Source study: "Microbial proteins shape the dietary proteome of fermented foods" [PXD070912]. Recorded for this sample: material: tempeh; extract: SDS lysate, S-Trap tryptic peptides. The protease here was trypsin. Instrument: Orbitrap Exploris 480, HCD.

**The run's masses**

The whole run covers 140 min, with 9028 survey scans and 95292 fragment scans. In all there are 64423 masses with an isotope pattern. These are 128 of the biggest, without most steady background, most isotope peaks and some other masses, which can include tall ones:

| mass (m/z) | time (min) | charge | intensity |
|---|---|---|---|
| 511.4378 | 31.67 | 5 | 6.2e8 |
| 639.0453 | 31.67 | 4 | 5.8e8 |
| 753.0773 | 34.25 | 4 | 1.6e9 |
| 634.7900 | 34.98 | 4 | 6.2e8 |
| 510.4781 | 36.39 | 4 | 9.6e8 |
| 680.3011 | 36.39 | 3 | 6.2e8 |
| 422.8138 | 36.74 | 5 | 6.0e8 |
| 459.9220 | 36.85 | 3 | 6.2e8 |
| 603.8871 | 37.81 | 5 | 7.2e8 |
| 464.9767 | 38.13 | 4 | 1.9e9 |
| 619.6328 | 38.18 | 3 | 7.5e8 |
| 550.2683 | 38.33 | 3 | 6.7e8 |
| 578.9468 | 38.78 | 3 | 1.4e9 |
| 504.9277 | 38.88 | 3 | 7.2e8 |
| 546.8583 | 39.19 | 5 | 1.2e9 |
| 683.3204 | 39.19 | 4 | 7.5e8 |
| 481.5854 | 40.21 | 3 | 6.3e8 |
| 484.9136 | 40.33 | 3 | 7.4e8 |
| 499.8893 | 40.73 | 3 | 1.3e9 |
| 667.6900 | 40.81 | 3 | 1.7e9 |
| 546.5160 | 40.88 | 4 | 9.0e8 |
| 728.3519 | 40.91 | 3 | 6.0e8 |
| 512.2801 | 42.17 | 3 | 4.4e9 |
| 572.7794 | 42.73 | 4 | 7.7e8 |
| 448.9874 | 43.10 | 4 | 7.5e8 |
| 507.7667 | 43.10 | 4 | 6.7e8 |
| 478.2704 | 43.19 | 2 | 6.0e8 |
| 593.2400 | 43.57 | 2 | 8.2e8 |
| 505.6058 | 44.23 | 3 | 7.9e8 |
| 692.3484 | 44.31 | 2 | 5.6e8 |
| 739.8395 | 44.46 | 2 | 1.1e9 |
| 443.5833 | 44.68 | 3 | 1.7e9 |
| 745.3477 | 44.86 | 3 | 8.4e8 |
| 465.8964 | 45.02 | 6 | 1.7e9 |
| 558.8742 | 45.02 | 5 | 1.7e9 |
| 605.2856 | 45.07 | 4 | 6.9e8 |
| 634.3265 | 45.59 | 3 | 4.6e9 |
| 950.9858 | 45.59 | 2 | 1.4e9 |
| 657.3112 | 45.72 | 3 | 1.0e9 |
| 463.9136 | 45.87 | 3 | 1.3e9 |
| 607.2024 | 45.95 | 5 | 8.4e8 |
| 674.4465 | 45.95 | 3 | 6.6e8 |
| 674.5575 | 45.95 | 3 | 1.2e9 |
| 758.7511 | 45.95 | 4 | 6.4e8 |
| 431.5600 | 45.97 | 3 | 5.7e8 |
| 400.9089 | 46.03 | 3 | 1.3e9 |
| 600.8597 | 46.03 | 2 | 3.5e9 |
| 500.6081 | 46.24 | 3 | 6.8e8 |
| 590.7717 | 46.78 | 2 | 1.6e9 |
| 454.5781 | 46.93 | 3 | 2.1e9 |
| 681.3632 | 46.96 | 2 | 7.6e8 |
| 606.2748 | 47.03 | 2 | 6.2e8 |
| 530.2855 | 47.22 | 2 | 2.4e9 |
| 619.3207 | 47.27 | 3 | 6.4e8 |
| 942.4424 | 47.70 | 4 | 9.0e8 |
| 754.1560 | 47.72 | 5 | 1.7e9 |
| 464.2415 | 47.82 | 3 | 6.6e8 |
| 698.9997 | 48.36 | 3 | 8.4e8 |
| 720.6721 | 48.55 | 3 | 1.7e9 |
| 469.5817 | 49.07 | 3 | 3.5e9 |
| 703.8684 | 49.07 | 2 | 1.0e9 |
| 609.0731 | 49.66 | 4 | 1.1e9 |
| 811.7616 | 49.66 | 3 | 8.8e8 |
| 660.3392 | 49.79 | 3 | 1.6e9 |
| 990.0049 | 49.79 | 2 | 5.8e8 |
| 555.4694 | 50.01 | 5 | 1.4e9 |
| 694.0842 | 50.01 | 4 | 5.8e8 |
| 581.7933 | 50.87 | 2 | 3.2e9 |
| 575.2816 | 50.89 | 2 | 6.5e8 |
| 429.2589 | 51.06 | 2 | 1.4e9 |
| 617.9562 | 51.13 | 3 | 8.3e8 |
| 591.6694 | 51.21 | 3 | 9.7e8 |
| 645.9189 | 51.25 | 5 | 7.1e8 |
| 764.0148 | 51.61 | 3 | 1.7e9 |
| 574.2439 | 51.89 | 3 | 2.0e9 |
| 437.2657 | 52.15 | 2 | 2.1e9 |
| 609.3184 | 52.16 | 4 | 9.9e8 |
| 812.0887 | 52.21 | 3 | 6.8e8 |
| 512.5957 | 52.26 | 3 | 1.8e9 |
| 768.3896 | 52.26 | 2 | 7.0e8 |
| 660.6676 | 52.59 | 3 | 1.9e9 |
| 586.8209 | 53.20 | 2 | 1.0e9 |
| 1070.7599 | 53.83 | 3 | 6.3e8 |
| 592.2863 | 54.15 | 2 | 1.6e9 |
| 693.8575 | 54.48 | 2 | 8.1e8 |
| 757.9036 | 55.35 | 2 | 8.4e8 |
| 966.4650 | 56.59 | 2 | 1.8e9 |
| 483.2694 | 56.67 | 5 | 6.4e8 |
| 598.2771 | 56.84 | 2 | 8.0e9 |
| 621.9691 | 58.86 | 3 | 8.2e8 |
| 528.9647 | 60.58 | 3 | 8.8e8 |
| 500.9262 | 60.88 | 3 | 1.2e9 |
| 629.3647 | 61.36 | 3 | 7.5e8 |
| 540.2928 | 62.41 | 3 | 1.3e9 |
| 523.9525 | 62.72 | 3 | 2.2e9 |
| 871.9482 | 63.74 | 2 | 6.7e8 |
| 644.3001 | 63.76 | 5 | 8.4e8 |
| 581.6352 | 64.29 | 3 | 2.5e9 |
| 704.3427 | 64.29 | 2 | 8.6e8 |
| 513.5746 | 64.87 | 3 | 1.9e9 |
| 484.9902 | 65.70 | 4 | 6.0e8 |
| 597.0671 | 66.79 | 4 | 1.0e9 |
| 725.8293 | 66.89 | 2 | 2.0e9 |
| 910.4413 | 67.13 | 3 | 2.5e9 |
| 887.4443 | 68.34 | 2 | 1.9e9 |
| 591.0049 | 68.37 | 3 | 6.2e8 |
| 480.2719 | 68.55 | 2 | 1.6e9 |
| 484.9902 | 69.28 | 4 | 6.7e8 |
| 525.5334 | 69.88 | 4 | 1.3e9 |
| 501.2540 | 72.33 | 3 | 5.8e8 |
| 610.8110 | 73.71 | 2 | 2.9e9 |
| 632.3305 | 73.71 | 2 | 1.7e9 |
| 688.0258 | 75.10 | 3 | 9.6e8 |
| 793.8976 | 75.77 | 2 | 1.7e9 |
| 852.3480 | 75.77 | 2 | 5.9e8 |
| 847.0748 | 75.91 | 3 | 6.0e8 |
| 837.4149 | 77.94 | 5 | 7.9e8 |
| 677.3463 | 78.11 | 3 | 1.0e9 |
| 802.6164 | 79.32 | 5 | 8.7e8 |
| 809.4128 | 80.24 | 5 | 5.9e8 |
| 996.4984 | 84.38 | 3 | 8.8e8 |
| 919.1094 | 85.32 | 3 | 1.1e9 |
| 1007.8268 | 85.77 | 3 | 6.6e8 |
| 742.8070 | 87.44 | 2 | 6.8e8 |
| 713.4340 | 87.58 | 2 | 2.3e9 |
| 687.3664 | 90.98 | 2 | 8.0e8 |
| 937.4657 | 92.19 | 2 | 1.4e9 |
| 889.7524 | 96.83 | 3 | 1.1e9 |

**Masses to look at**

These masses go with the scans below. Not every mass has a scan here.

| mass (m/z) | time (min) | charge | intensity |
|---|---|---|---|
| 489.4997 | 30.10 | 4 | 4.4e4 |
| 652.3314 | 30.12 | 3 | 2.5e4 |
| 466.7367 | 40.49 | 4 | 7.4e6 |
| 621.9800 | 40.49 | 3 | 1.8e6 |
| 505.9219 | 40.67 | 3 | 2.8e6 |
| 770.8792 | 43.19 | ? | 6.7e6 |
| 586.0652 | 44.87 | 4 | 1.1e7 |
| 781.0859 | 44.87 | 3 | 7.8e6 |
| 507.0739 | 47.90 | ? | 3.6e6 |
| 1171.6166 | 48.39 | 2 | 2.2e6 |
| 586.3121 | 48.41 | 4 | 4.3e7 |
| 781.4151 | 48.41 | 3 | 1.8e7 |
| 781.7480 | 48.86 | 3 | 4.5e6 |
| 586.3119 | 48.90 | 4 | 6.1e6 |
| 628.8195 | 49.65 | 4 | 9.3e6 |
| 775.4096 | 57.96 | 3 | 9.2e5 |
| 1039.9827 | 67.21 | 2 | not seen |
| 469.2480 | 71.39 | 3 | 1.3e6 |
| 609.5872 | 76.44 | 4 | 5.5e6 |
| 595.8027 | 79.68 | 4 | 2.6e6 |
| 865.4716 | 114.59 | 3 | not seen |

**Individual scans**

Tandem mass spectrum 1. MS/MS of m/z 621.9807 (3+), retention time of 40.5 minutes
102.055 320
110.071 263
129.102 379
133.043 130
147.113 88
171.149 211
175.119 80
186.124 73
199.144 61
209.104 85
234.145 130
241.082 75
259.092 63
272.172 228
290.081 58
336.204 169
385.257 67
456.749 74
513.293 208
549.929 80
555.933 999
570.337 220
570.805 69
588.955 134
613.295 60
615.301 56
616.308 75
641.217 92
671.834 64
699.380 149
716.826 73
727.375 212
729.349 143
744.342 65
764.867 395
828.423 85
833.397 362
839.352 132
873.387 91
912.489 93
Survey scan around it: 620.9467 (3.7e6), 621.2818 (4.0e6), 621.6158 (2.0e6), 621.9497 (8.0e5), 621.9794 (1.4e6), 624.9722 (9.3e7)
Leading candidate: VVHADSDDLGKGGHELSK
Certainty: 99%
Identified fragments:
102.055 320 E immonium
110.071 263 H immonium
129.102 379 y1-H2O
133.043 130 n/a
147.113 88 y1
171.149 211 a2
175.119 80 n/a
186.124 73 internal GK
199.144 61 b2
209.104 85 internal HA
234.145 130 y2
241.082 75 n/a
259.092 63 n/a
272.172 228 n/a
290.081 58 n/a
336.204 169 b3
385.257 67 n/a
456.749 74 y9^2
513.293 208 y10^2
549.929 80 n/a
555.933 999 y16^3
570.337 220 n/a
570.805 69 y11^2
588.955 134 y17^3
613.295 60 n/a
615.301 56 n/a
616.308 75 precursor-NH3^3
641.217 92 n/a
671.834 64 y13^2
699.380 149 n/a
716.826 73 n/a
727.375 212 y7
729.349 143 y14^2
744.342 65 n/a
764.867 395 y15^2
828.423 85 n/a
833.397 362 y16^2
839.352 132 b8
873.387 91 n/a
912.489 93 y9

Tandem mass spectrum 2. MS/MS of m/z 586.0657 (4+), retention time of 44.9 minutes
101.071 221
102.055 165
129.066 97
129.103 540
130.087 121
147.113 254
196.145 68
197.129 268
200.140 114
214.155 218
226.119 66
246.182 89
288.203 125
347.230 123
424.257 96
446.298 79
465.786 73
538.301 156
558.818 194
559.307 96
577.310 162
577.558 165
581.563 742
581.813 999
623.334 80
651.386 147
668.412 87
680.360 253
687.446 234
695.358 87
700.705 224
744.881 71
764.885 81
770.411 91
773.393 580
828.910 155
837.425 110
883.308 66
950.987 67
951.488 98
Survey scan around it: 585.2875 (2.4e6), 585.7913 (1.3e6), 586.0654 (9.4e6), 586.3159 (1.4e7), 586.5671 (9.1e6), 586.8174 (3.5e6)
Leading candidate: QIAKNLQGENEGEDKGAIVTVK
Certainty: 99%
Identified fragments:
101.071 221 a1
102.055 165 E immonium
129.066 97 internal GA
129.103 540 y1-H2O
130.087 121 y1-NH3
147.113 254 y1
196.145 68 n/a
197.129 268 n/a
200.140 114 internal AK
214.155 218 a2
226.119 66 n/a
246.182 89 y2
288.203 125 n/a
347.230 123 y3
424.257 96 b4-NH3
446.298 79 y4
465.786 73 y9^2
538.301 156 b5-NH3
558.818 194 y11^2
559.307 96 n/a
577.310 162 n/a
577.558 165 n/a
581.563 742 precursor-H2O^4
581.813 999 precursor-NH3^4
623.334 80 y12^2
651.386 147 b6-NH3
668.412 87 b6
680.360 253 y13^2
687.446 234 y7
695.358 87 n/a
700.705 224 y20^3
744.881 71 y14^2
764.885 81 y15-NH3^2
770.411 91 n/a
773.393 580 y15^2
828.910 155 y16-NH3^2
837.425 110 y16^2
883.308 66 n/a
950.987 67 y18^2
951.488 98 y18^2 M+1

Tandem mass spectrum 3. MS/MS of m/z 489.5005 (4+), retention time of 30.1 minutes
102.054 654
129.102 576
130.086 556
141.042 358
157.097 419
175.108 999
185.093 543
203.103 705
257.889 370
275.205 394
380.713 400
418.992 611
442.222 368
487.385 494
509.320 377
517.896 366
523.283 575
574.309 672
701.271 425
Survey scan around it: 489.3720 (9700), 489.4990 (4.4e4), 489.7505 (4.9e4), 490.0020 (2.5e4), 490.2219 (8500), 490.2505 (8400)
Leading candidate: TTTTTTTTTAVDNHPHKK
Certainty: 90%
Identified fragments:
102.054 654 n/a
129.102 576 y1-H2O
130.086 556 y1-NH3
141.042 358 n/a
157.097 419 n/a
175.108 999 a2
185.093 543 b2-H2O
203.103 705 b2
257.889 370 n/a
275.205 394 y2
380.713 400 y6^2
418.992 611 n/a
442.222 368 n/a
487.385 494 n/a
509.320 377 y4
517.896 366 n/a
523.283 575 y9^2
574.309 672 n/a
701.271 425 n/a

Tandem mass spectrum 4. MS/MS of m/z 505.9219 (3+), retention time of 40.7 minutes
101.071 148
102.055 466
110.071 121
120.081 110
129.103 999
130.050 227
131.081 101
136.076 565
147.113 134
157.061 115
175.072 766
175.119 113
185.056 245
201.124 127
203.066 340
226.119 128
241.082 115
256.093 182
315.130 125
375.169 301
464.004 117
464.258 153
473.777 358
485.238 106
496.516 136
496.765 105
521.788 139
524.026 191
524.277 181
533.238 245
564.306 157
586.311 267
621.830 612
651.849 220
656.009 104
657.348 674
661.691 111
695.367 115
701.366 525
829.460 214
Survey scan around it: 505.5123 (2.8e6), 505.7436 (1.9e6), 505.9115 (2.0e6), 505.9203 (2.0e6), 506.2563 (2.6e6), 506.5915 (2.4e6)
Leading candidate: DSAAENVKPTKPQM
Certainty: 99%
Identified fragments:
101.071 148 Q immonium
102.055 466 E immonium
110.071 121 n/a
120.081 110 n/a
129.103 999 n/a
130.050 227 n/a
131.081 101 n/a
136.076 565 n/a
147.113 134 n/a
157.061 115 n/a
175.072 766 a2
175.119 113 n/a
185.056 245 b2-H2O
201.124 127 n/a
203.066 340 b2
226.119 128 internal PQ
241.082 115 n/a
256.093 182 b3-H2O
315.130 125 internal AEN
375.169 301 y3
464.004 117 n/a
464.258 153 n/a
473.777 358 n/a
485.238 106 n/a
496.516 136 n/a
496.765 105 n/a
521.788 139 y9^2
524.026 191 n/a
524.277 181 n/a
533.238 245 n/a
564.306 157 n/a
586.311 267 y10^2
621.830 612 y11^2
651.849 220 n/a
656.009 104 n/a
657.348 674 y12^2
661.691 111 n/a
695.367 115 n/a
701.366 525 y6
829.460 214 y7

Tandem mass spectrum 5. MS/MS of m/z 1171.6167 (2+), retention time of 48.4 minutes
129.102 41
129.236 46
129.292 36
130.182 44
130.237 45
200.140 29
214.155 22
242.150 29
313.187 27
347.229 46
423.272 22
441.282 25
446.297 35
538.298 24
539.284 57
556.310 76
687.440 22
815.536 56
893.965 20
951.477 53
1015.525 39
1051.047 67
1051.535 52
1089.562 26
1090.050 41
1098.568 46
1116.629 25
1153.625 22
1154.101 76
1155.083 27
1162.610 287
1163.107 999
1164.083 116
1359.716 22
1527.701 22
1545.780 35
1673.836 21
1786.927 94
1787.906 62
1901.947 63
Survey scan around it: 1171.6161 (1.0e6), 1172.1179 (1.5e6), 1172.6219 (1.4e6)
Compared with scan 2, the neutral mass is about 0.99 Da heavier. Shared peaks include scan 2's y3, y4 and y7. Shifted by that mass, divided by the ion's charge: that scan's y18^2 to 951.477.
Leading candidate: QIAKN(deam)LQGENEGEDKGAIVTVK
Certainty: 99%
Identified fragments:
129.102 41 y1-H2O
129.236 46 n/a
129.292 36 n/a
130.182 44 n/a
130.237 45 n/a
200.140 29 internal AK
214.155 22 a2
242.150 29 b2
313.187 27 b3
347.229 46 y3
423.272 22 b4-H2O
441.282 25 b4
446.297 35 y4
538.298 24 b5-H2O
539.284 57 b5-NH3
556.310 76 b5
687.440 22 y7
815.536 56 y8
893.965 20 y17^2
951.477 53 y18^2
1015.525 39 y19^2
1051.047 67 y20^2
1051.535 52 n/a
1089.562 26 b21-H2O^2
1090.050 41 b21-NH3^2
1098.568 46 b21^2
1116.629 25 y11
1153.625 22 n/a
1154.101 76 n/a
1155.083 27 n/a
1162.610 287 precursor-H2O^2
1163.107 999 precursor-NH3^2
1164.083 116 n/a
1359.716 22 y13
1527.701 22 b14
1545.780 35 y15
1673.836 21 y16
1786.927 94 y17
1787.906 62 n/a
1901.947 63 y18

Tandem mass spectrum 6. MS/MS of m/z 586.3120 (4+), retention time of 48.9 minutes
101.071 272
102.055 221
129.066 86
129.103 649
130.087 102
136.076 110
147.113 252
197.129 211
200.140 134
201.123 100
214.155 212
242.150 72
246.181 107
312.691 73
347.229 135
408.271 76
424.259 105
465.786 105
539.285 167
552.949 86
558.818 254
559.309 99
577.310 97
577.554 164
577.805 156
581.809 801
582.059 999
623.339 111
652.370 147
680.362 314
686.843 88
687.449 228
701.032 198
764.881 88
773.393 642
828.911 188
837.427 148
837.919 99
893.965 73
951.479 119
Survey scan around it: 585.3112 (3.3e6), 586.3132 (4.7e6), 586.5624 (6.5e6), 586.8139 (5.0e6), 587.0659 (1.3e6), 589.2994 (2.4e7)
The same neutral mass as scan 5, in a different charge state and at about the same time. Recurring here: that scan's b2, y3, y17^2 and y18^2.
Leading candidate: QIAKN(deam)LQGENEGEDKGAIVTVK
Certainty: 95%
Identified fragments:
101.071 272 a1
102.055 221 E immonium
129.066 86 internal GA
129.103 649 y1-H2O
130.087 102 y1-NH3
136.076 110 n/a
147.113 252 y1
197.129 211 n/a
200.140 134 internal AK
201.123 100 internal VT
214.155 212 a2
242.150 72 b2
246.181 107 y2
312.691 73 n/a
347.229 135 y3
408.271 76 y8^2
424.259 105 b4-NH3
465.786 105 y9^2
539.285 167 b5-NH3
552.949 86 n/a
558.818 254 y11^2
559.309 99 n/a
577.310 97 n/a
577.554 164 n/a
577.805 156 n/a
581.809 801 precursor-H2O^4
582.059 999 precursor-NH3^4
623.339 111 y12^2
652.370 147 b6-NH3
680.362 314 y13^2
686.843 88 n/a
687.449 228 n/a
701.032 198 y20^3
764.881 88 y15-NH3^2
773.393 642 y15^2
828.911 188 y16-NH3^2
837.427 148 y16^2
837.919 99 n/a
893.965 73 y17^2
951.479 119 y18^2

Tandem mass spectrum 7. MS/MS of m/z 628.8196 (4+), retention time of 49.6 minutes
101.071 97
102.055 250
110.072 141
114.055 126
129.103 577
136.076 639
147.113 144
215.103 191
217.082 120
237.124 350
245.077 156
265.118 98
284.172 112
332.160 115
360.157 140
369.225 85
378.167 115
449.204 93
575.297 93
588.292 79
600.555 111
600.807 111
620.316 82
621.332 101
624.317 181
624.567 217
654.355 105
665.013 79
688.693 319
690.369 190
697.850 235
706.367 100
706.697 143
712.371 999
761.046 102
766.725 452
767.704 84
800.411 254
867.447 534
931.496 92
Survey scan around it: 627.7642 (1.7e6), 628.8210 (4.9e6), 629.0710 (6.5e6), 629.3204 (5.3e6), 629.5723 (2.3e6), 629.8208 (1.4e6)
Leading candidate: (ac)-ATYAAMKPNKPGLEESQEQIHK
Certainty: 99%
Identified fragments:
101.071 97 Q immonium
102.055 250 E immonium
110.072 141 H immonium
114.055 126 b1
129.103 577 y1-H2O
136.076 639 Y immonium
147.113 144 y1
215.103 191 b2
217.082 120 internal ES
237.124 350 internal TY-CO
245.077 156 n/a
265.118 98 internal TY
284.172 112 y2
332.160 115 n/a
360.157 140 b3-H2O
369.225 85 n/a
378.167 115 b3
449.204 93 b4
575.297 93 y20^4
588.292 79 n/a
600.555 111 y21^4
600.807 111 y21^4 M+1
620.316 82 n/a
621.332 101 y16^3
624.317 181 precursor-H2O^4
624.567 217 precursor-NH3^4
654.355 105 y5
665.013 79 y17^3
688.693 319 y18^3
690.369 190 n/a
697.850 235 y12^2
706.367 100 n/a
706.697 143 n/a
712.371 999 y19^3
761.046 102 n/a
766.725 452 y20^3
767.704 84 n/a
800.411 254 y21^3
867.447 534 y15^2
931.496 92 y16^2

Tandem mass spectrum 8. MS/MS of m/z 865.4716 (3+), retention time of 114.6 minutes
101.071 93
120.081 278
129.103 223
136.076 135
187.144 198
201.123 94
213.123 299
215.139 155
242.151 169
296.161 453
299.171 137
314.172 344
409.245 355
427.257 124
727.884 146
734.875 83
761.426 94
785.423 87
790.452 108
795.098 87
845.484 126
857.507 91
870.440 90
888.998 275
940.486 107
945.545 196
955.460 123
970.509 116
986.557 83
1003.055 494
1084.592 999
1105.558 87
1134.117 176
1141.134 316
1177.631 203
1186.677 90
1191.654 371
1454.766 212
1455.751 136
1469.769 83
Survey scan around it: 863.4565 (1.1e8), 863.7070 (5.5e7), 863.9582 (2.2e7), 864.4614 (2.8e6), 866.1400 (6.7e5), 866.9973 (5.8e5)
Leading candidate: (ac)-AVTLYDLSSASGLKKLDEYLLPR
Certainty: 90%
Identified fragments:
101.071 93 n/a
120.081 278 n/a
129.103 223 n/a
136.076 135 Y immonium
187.144 198 internal TL-CO
201.123 94 internal VT
213.123 299 b2
215.139 155 internal TL
242.151 169 n/a
296.161 453 b3-H2O
299.171 137 n/a
314.172 344 b3
409.245 355 b4-H2O
427.257 124 b4
727.884 146 n/a
734.875 83 n/a
761.426 94 n/a
785.423 87 n/a
790.452 108 y6
795.098 87 n/a
845.484 126 b16^2
857.507 91 n/a
870.440 90 n/a
888.998 275 y16^2
940.486 107 n/a
945.545 196 y17^2
955.460 123 n/a
970.509 116 n/a
986.557 83 n/a
1003.055 494 y18^2
1084.592 999 y19^2
1105.558 87 n/a
1134.117 176 n/a
1141.134 316 y20^2
1177.631 203 n/a
1186.677 90 n/a
1191.654 371 y21^2
1454.766 212 n/a
1455.751 136 n/a
1469.769 83 n/a

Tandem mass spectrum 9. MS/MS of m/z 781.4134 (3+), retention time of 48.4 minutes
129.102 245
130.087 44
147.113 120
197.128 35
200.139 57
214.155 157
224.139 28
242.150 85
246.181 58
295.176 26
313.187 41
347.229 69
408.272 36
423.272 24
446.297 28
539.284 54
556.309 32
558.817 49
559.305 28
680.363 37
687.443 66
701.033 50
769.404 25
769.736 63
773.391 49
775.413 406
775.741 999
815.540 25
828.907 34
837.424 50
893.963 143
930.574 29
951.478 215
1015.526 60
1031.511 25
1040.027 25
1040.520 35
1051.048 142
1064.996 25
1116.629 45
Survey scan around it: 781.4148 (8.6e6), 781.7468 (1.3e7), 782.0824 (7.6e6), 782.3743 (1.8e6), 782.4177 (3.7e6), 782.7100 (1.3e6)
The same neutral mass as scan 5, in a different charge state and at about the same time. The peaks in common include scan 5's y4, y7, y8, y11, y17^2, y18^2, y19^2 and y20^2.
Leading candidate: QIAKN(deam)LQGENEGEDKGAIVTVK
Certainty: 99%
Identified fragments:
129.102 245 y1-H2O
130.087 44 y1-NH3
147.113 120 y1
197.128 35 n/a
200.139 57 internal AK
214.155 157 a2
224.139 28 b2-H2O
242.150 85 b2
246.181 58 y2
295.176 26 b3-H2O
313.187 41 b3
347.229 69 y3
408.272 36 y8^2
423.272 24 b4-H2O
446.297 28 y4
539.284 54 b5-NH3
556.309 32 b5
558.817 49 y11^2
559.305 28 n/a
680.363 37 y13^2
687.443 66 y7
701.033 50 y20^3
769.404 25 n/a
769.736 63 n/a
773.391 49 y15^2
775.413 406 precursor-H2O^3
775.741 999 precursor-NH3^3
815.540 25 y8
828.907 34 y16-NH3^2
837.424 50 y16^2
893.963 143 y17^2
930.574 29 y9
951.478 215 y18^2
1015.526 60 y19^2
1031.511 25 n/a
1040.027 25 b20-H2O^2
1040.520 35 b20-NH3^2
1051.048 142 y20^2
1064.996 25 n/a
1116.629 45 y11

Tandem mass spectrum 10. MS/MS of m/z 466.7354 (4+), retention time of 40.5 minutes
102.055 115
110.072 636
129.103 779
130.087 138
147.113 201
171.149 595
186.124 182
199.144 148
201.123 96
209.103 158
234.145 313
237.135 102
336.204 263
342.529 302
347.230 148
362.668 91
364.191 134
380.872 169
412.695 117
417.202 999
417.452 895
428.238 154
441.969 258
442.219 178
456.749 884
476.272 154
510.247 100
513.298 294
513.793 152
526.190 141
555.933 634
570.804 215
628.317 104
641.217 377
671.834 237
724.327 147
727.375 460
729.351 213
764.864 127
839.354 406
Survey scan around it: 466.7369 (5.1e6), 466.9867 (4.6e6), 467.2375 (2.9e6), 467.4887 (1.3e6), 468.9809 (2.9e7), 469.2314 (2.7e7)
The same neutral mass as scan 1, at another charge and at about the same time. The peaks in common include scan 1's y2, y7, y9^2, y11^2, y13^2, y14^2, y15^2 and y16^3.
Leading candidate: VVHADSDDLGKGGHELSK
Certainty: 99%
Identified fragments:
102.055 115 E immonium
110.072 636 H immonium
129.103 779 y1-H2O
130.087 138 y1-NH3
147.113 201 y1
171.149 595 a2
186.124 182 internal GK
199.144 148 b2
201.123 96 internal LS
209.103 158 internal HA
234.145 313 y2
237.135 102 internal VH
336.204 263 b3
342.529 302 y10^3
347.230 148 y3
362.668 91 b7^2
364.191 134 y7^2
380.872 169 y11^3
412.695 117 n/a
417.202 999 y16^4
417.452 895 y16^4 M+1
428.238 154 y8^2
441.969 258 y17^4
442.219 178 y17^4 M+1
456.749 884 y9^2
476.272 154 y4
510.247 100 y15^3
513.298 294 n/a
513.793 152 n/a
526.190 141 n/a
555.933 634 y16^3
570.804 215 y11^2
628.317 104 y12^2
641.217 377 n/a
671.834 237 y13^2
724.327 147 b7
727.375 460 y7
729.351 213 y14^2
764.864 127 y15^2
839.354 406 b8

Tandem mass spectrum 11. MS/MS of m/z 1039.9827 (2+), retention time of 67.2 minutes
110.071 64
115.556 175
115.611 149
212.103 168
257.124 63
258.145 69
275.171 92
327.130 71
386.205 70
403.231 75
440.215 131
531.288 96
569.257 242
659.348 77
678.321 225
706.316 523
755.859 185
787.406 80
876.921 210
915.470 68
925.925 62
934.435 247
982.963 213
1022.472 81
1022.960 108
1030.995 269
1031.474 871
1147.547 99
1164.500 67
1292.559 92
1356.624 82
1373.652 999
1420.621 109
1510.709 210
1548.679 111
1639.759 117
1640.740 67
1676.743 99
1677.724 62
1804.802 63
Leading candidate: NPDIEHPETMQQQQQQK
Certainty: 99%
Identified fragments:
110.071 64 H immonium
115.556 175 n/a
115.611 149 n/a
212.103 168 b2
257.124 63 internal QQ
258.145 69 y2-NH3
275.171 92 y2
327.130 71 b3
386.205 70 y3-NH3
403.231 75 y3
440.215 131 b4
531.288 96 y4
569.257 242 b5
659.348 77 y5
678.321 225 y11-H2O^2
706.316 523 b6
755.859 185 y12^2
787.406 80 y6
876.921 210 y14^2
915.470 68 y7
925.925 62 y15-NH3^2
934.435 247 y15^2
982.963 213 y16^2
1022.472 81 n/a
1022.960 108 n/a
1030.995 269 n/a
1031.474 871 precursor-NH3^2
1147.547 99 y9
1164.500 67 b10
1292.559 92 b11
1356.624 82 y11-NH3
1373.652 999 y11
1420.621 109 b12
1510.709 210 y12
1548.679 111 b13
1639.759 117 y13
1640.740 67 n/a
1676.743 99 b14
1677.724 62 n/a
1804.802 63 b15

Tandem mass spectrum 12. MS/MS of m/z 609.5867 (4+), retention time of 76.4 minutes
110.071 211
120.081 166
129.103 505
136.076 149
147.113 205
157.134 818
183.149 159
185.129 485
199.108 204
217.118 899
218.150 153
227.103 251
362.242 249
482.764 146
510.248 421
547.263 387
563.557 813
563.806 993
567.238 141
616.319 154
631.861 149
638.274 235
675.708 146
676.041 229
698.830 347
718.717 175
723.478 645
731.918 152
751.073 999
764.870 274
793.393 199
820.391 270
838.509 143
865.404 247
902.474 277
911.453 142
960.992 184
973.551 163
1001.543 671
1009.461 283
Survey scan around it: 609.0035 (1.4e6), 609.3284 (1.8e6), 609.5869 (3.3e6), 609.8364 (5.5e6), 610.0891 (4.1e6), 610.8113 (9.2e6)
Leading candidate: LAPEYEKAASILSSHDPPVVLAK
Certainty: 90%
Identified fragments:
110.071 211 H immonium
120.081 166 n/a
129.103 505 y1-H2O
136.076 149 Y immonium
147.113 205 y1
157.134 818 a2
183.149 159 n/a
185.129 485 b2
199.108 204 n/a
217.118 899 n/a
218.150 153 y2
227.103 251 n/a
362.242 249 y7^2
482.764 146 n/a
510.248 421 n/a
547.263 387 n/a
563.557 813 y21^4
563.806 993 y21^4 M+1
567.238 141 n/a
616.319 154 n/a
631.861 149 y12^2
638.274 235 n/a
675.708 146 y19^3
676.041 229 y19^3 M+1
698.830 347 n/a
718.717 175 y20^3
723.478 645 y7
731.918 152 y14^2
751.073 999 y21^3
764.870 274 n/a
793.393 199 n/a
820.391 270 n/a
838.509 143 y8
865.404 247 n/a
902.474 277 n/a
911.453 142 n/a
960.992 184 n/a
973.551 163 n/a
1001.543 671 n/a
1009.461 283 n/a

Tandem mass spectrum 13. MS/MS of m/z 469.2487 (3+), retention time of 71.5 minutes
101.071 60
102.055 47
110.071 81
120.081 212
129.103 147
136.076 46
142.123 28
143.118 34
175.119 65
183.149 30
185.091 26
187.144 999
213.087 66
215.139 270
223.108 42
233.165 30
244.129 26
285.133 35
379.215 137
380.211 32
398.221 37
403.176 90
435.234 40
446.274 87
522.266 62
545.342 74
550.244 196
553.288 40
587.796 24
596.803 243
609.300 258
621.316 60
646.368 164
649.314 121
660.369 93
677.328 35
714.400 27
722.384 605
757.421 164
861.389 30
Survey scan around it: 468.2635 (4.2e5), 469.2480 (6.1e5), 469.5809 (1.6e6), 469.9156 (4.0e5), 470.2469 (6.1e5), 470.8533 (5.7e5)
Leading candidate: RMDFVPDVSAIR
Certainty: 99%
Identified fragments:
101.071 60 n/a
102.055 47 n/a
110.071 81 n/a
120.081 212 F immonium
129.103 147 n/a
136.076 46 n/a
142.123 28 n/a
143.118 34 n/a
175.119 65 y1
183.149 30 n/a
185.091 26 n/a
187.144 999 n/a
213.087 66 n/a
215.139 270 n/a
223.108 42 n/a
233.165 30 n/a
244.129 26 n/a
285.133 35 n/a
379.215 137 y7^2
380.211 32 n/a
398.221 37 n/a
403.176 90 b3
435.234 40 n/a
446.274 87 y4
522.266 62 n/a
545.342 74 y5
550.244 196 b4
553.288 40 n/a
587.796 24 n/a
596.803 243 n/a
609.300 258 n/a
621.316 60 a5
646.368 164 n/a
649.314 121 b5
660.369 93 y6
677.328 35 n/a
714.400 27 n/a
722.384 605 n/a
757.421 164 y7
861.389 30 b7

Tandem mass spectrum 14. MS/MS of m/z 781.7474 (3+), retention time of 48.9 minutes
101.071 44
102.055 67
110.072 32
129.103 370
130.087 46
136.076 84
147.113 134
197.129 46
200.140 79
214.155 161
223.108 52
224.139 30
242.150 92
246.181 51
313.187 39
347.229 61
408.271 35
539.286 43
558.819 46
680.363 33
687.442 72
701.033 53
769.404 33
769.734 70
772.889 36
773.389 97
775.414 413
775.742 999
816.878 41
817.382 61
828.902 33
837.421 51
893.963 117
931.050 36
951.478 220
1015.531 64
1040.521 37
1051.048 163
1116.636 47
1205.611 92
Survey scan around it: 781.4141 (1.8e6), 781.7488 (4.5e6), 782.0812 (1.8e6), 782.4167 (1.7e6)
Leading candidate: QIAKN(deam)LQGENEGEDKGAIVTVK isolated at M+1
Certainty: 90%
Identified fragments:
101.071 44 a1
102.055 67 E immonium
110.072 32 n/a
129.103 370 y1-H2O
130.087 46 y1-NH3
136.076 84 n/a
147.113 134 y1
197.129 46 n/a
200.140 79 internal AK
214.155 161 a2
223.108 52 n/a
224.139 30 b2-H2O
242.150 92 b2
246.181 51 y2
313.187 39 b3
347.229 61 y3
408.271 35 y8^2
539.286 43 b5-NH3
558.819 46 y11^2
680.363 33 y13^2
687.442 72 y7
701.033 53 y20^3
769.404 33 n/a
769.734 70 n/a
772.889 36 n/a
773.389 97 y15^2
775.414 413 precursor-H2O^3
775.742 999 precursor-NH3^3
816.878 41 n/a
817.382 61 n/a
828.902 33 y16-NH3^2
837.421 51 y16^2
893.963 117 y17^2
931.050 36 n/a
951.478 220 y18^2
1015.531 64 y19^2
1040.521 37 b20-NH3^2
1051.048 163 y20^2
1116.636 47 y11
1205.611 92 n/a

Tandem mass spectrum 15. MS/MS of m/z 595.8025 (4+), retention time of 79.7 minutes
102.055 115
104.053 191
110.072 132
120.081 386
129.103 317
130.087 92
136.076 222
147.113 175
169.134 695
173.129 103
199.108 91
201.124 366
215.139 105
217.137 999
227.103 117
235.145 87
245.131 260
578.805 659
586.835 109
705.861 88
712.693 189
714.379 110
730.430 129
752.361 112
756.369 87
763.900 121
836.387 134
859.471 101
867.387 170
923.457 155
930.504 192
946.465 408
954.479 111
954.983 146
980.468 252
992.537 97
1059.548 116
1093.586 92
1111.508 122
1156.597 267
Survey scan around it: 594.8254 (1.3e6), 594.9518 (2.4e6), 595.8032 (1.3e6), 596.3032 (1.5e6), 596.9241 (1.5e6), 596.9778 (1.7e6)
Leading candidate: LMDIDSEHLGIPEAEYHAIVK
Certainty: 99%
Identified fragments:
102.055 115 E immonium
104.053 191 M immonium
110.072 132 H immonium
120.081 386 n/a
129.103 317 y1-H2O
130.087 92 y1-NH3
136.076 222 Y immonium
147.113 175 y1
169.134 695 n/a
173.129 103 n/a
199.108 91 internal PE-CO
201.124 366 n/a
215.139 105 n/a
217.137 999 a2
227.103 117 internal PE
235.145 87 n/a
245.131 260 b2
578.805 659 y10^2
586.835 109 n/a
705.861 88 n/a
712.693 189 y19^3
714.379 110 n/a
730.430 129 y6
752.361 112 b14-H2O^2
756.369 87 y20^3
763.900 121 n/a
836.387 134 n/a
859.471 101 y7
867.387 170 n/a
923.457 155 n/a
930.504 192 y8
946.465 408 n/a
954.479 111 y17^2
954.983 146 y17^2 M+1
980.468 252 n/a
992.537 97 n/a
1059.548 116 y9
1093.586 92 n/a
1111.508 122 b10
1156.597 267 y10

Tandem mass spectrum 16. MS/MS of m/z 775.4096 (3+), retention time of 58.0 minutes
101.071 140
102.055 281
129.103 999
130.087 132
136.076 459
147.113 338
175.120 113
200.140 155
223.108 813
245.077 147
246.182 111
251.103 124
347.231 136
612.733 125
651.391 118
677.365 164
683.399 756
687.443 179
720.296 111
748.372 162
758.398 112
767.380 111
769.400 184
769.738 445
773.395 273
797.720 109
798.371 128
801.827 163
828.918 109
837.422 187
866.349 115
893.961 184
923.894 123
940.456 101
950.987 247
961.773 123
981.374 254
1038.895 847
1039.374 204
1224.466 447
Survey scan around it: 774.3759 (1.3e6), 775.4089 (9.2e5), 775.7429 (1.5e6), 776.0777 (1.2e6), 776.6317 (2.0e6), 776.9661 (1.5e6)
Compared with scan 2, this peptide measures about 17.03 Da lighter. Recurring here: scan 2's y1, y2, y3, y7, y15^2, y16^2 and y18^2. Moved by the same mass: scan 2's b6 to 651.391.
Leading candidate: (pyro)-QIAKNLQGENEGEDKGAIVTVK
Certainty: 90%
Identified fragments:
101.071 140 Q immonium
102.055 281 E immonium
129.103 999 y1-H2O
130.087 132 y1-NH3
136.076 459 n/a
147.113 338 y1
175.120 113 n/a
200.140 155 n/a
223.108 813 n/a
245.077 147 n/a
246.182 111 y2
251.103 124 n/a
347.231 136 y3
612.733 125 n/a
651.391 118 b6
677.365 164 n/a
683.399 756 n/a
687.443 179 y7
720.296 111 n/a
748.372 162 n/a
758.398 112 n/a
767.380 111 n/a
769.400 184 precursor-H2O^3
769.738 445 precursor-NH3^3
773.395 273 y15^2
797.720 109 n/a
798.371 128 n/a
801.827 163 n/a
828.918 109 y16-NH3^2
837.422 187 y16^2
866.349 115 n/a
893.961 184 y17^2
923.894 123 n/a
940.456 101 n/a
950.987 247 y18^2
961.773 123 n/a
981.374 254 n/a
1038.895 847 n/a
1039.374 204 n/a
1224.466 447 n/a

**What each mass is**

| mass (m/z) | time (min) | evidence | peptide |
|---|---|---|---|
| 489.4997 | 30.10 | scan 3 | TTTTTTTTTAVDNHPHKK |
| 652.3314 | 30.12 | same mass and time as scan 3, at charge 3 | TTTTTTTTTAVDNHPHKK |
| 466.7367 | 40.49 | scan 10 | VVHADSDDLGKGGHELSK |
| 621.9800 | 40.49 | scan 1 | VVHADSDDLGKGGHELSK |
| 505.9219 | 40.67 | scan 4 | DSAAENVKPTKPQM |
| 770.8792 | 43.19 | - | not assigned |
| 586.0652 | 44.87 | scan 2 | QIAKNLQGENEGEDKGAIVTVK |
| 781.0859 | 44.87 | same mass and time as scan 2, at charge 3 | QIAKNLQGENEGEDKGAIVTVK |
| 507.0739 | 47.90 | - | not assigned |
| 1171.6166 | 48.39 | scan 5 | QIAKN(deam)LQGENEGEDKGAIVTVK |
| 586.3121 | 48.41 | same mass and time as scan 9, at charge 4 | QIAKN(deam)LQGENEGEDKGAIVTVK |
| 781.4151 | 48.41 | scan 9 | QIAKN(deam)LQGENEGEDKGAIVTVK |
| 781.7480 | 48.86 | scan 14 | QIAKN(deam)LQGENEGEDKGAIVTVK isolated at M+1 |
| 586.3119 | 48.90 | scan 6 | QIAKN(deam)LQGENEGEDKGAIVTVK |
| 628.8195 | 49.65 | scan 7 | (ac)-ATYAAMKPNKPGLEESQEQIHK |
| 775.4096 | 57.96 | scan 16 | (pyro)-QIAKNLQGENEGEDKGAIVTVK |
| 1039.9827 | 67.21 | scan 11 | NPDIEHPETMQQQQQQK |
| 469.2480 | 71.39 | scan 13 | RMDFVPDVSAIR |
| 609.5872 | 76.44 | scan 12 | LAPEYEKAASILSSHDPPVVLAK |
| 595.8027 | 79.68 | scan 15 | LMDIDSEHLGIPEAEYHAIVK |
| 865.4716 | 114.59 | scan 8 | (ac)-AVTLYDLSSASGLKKLDEYLLPR |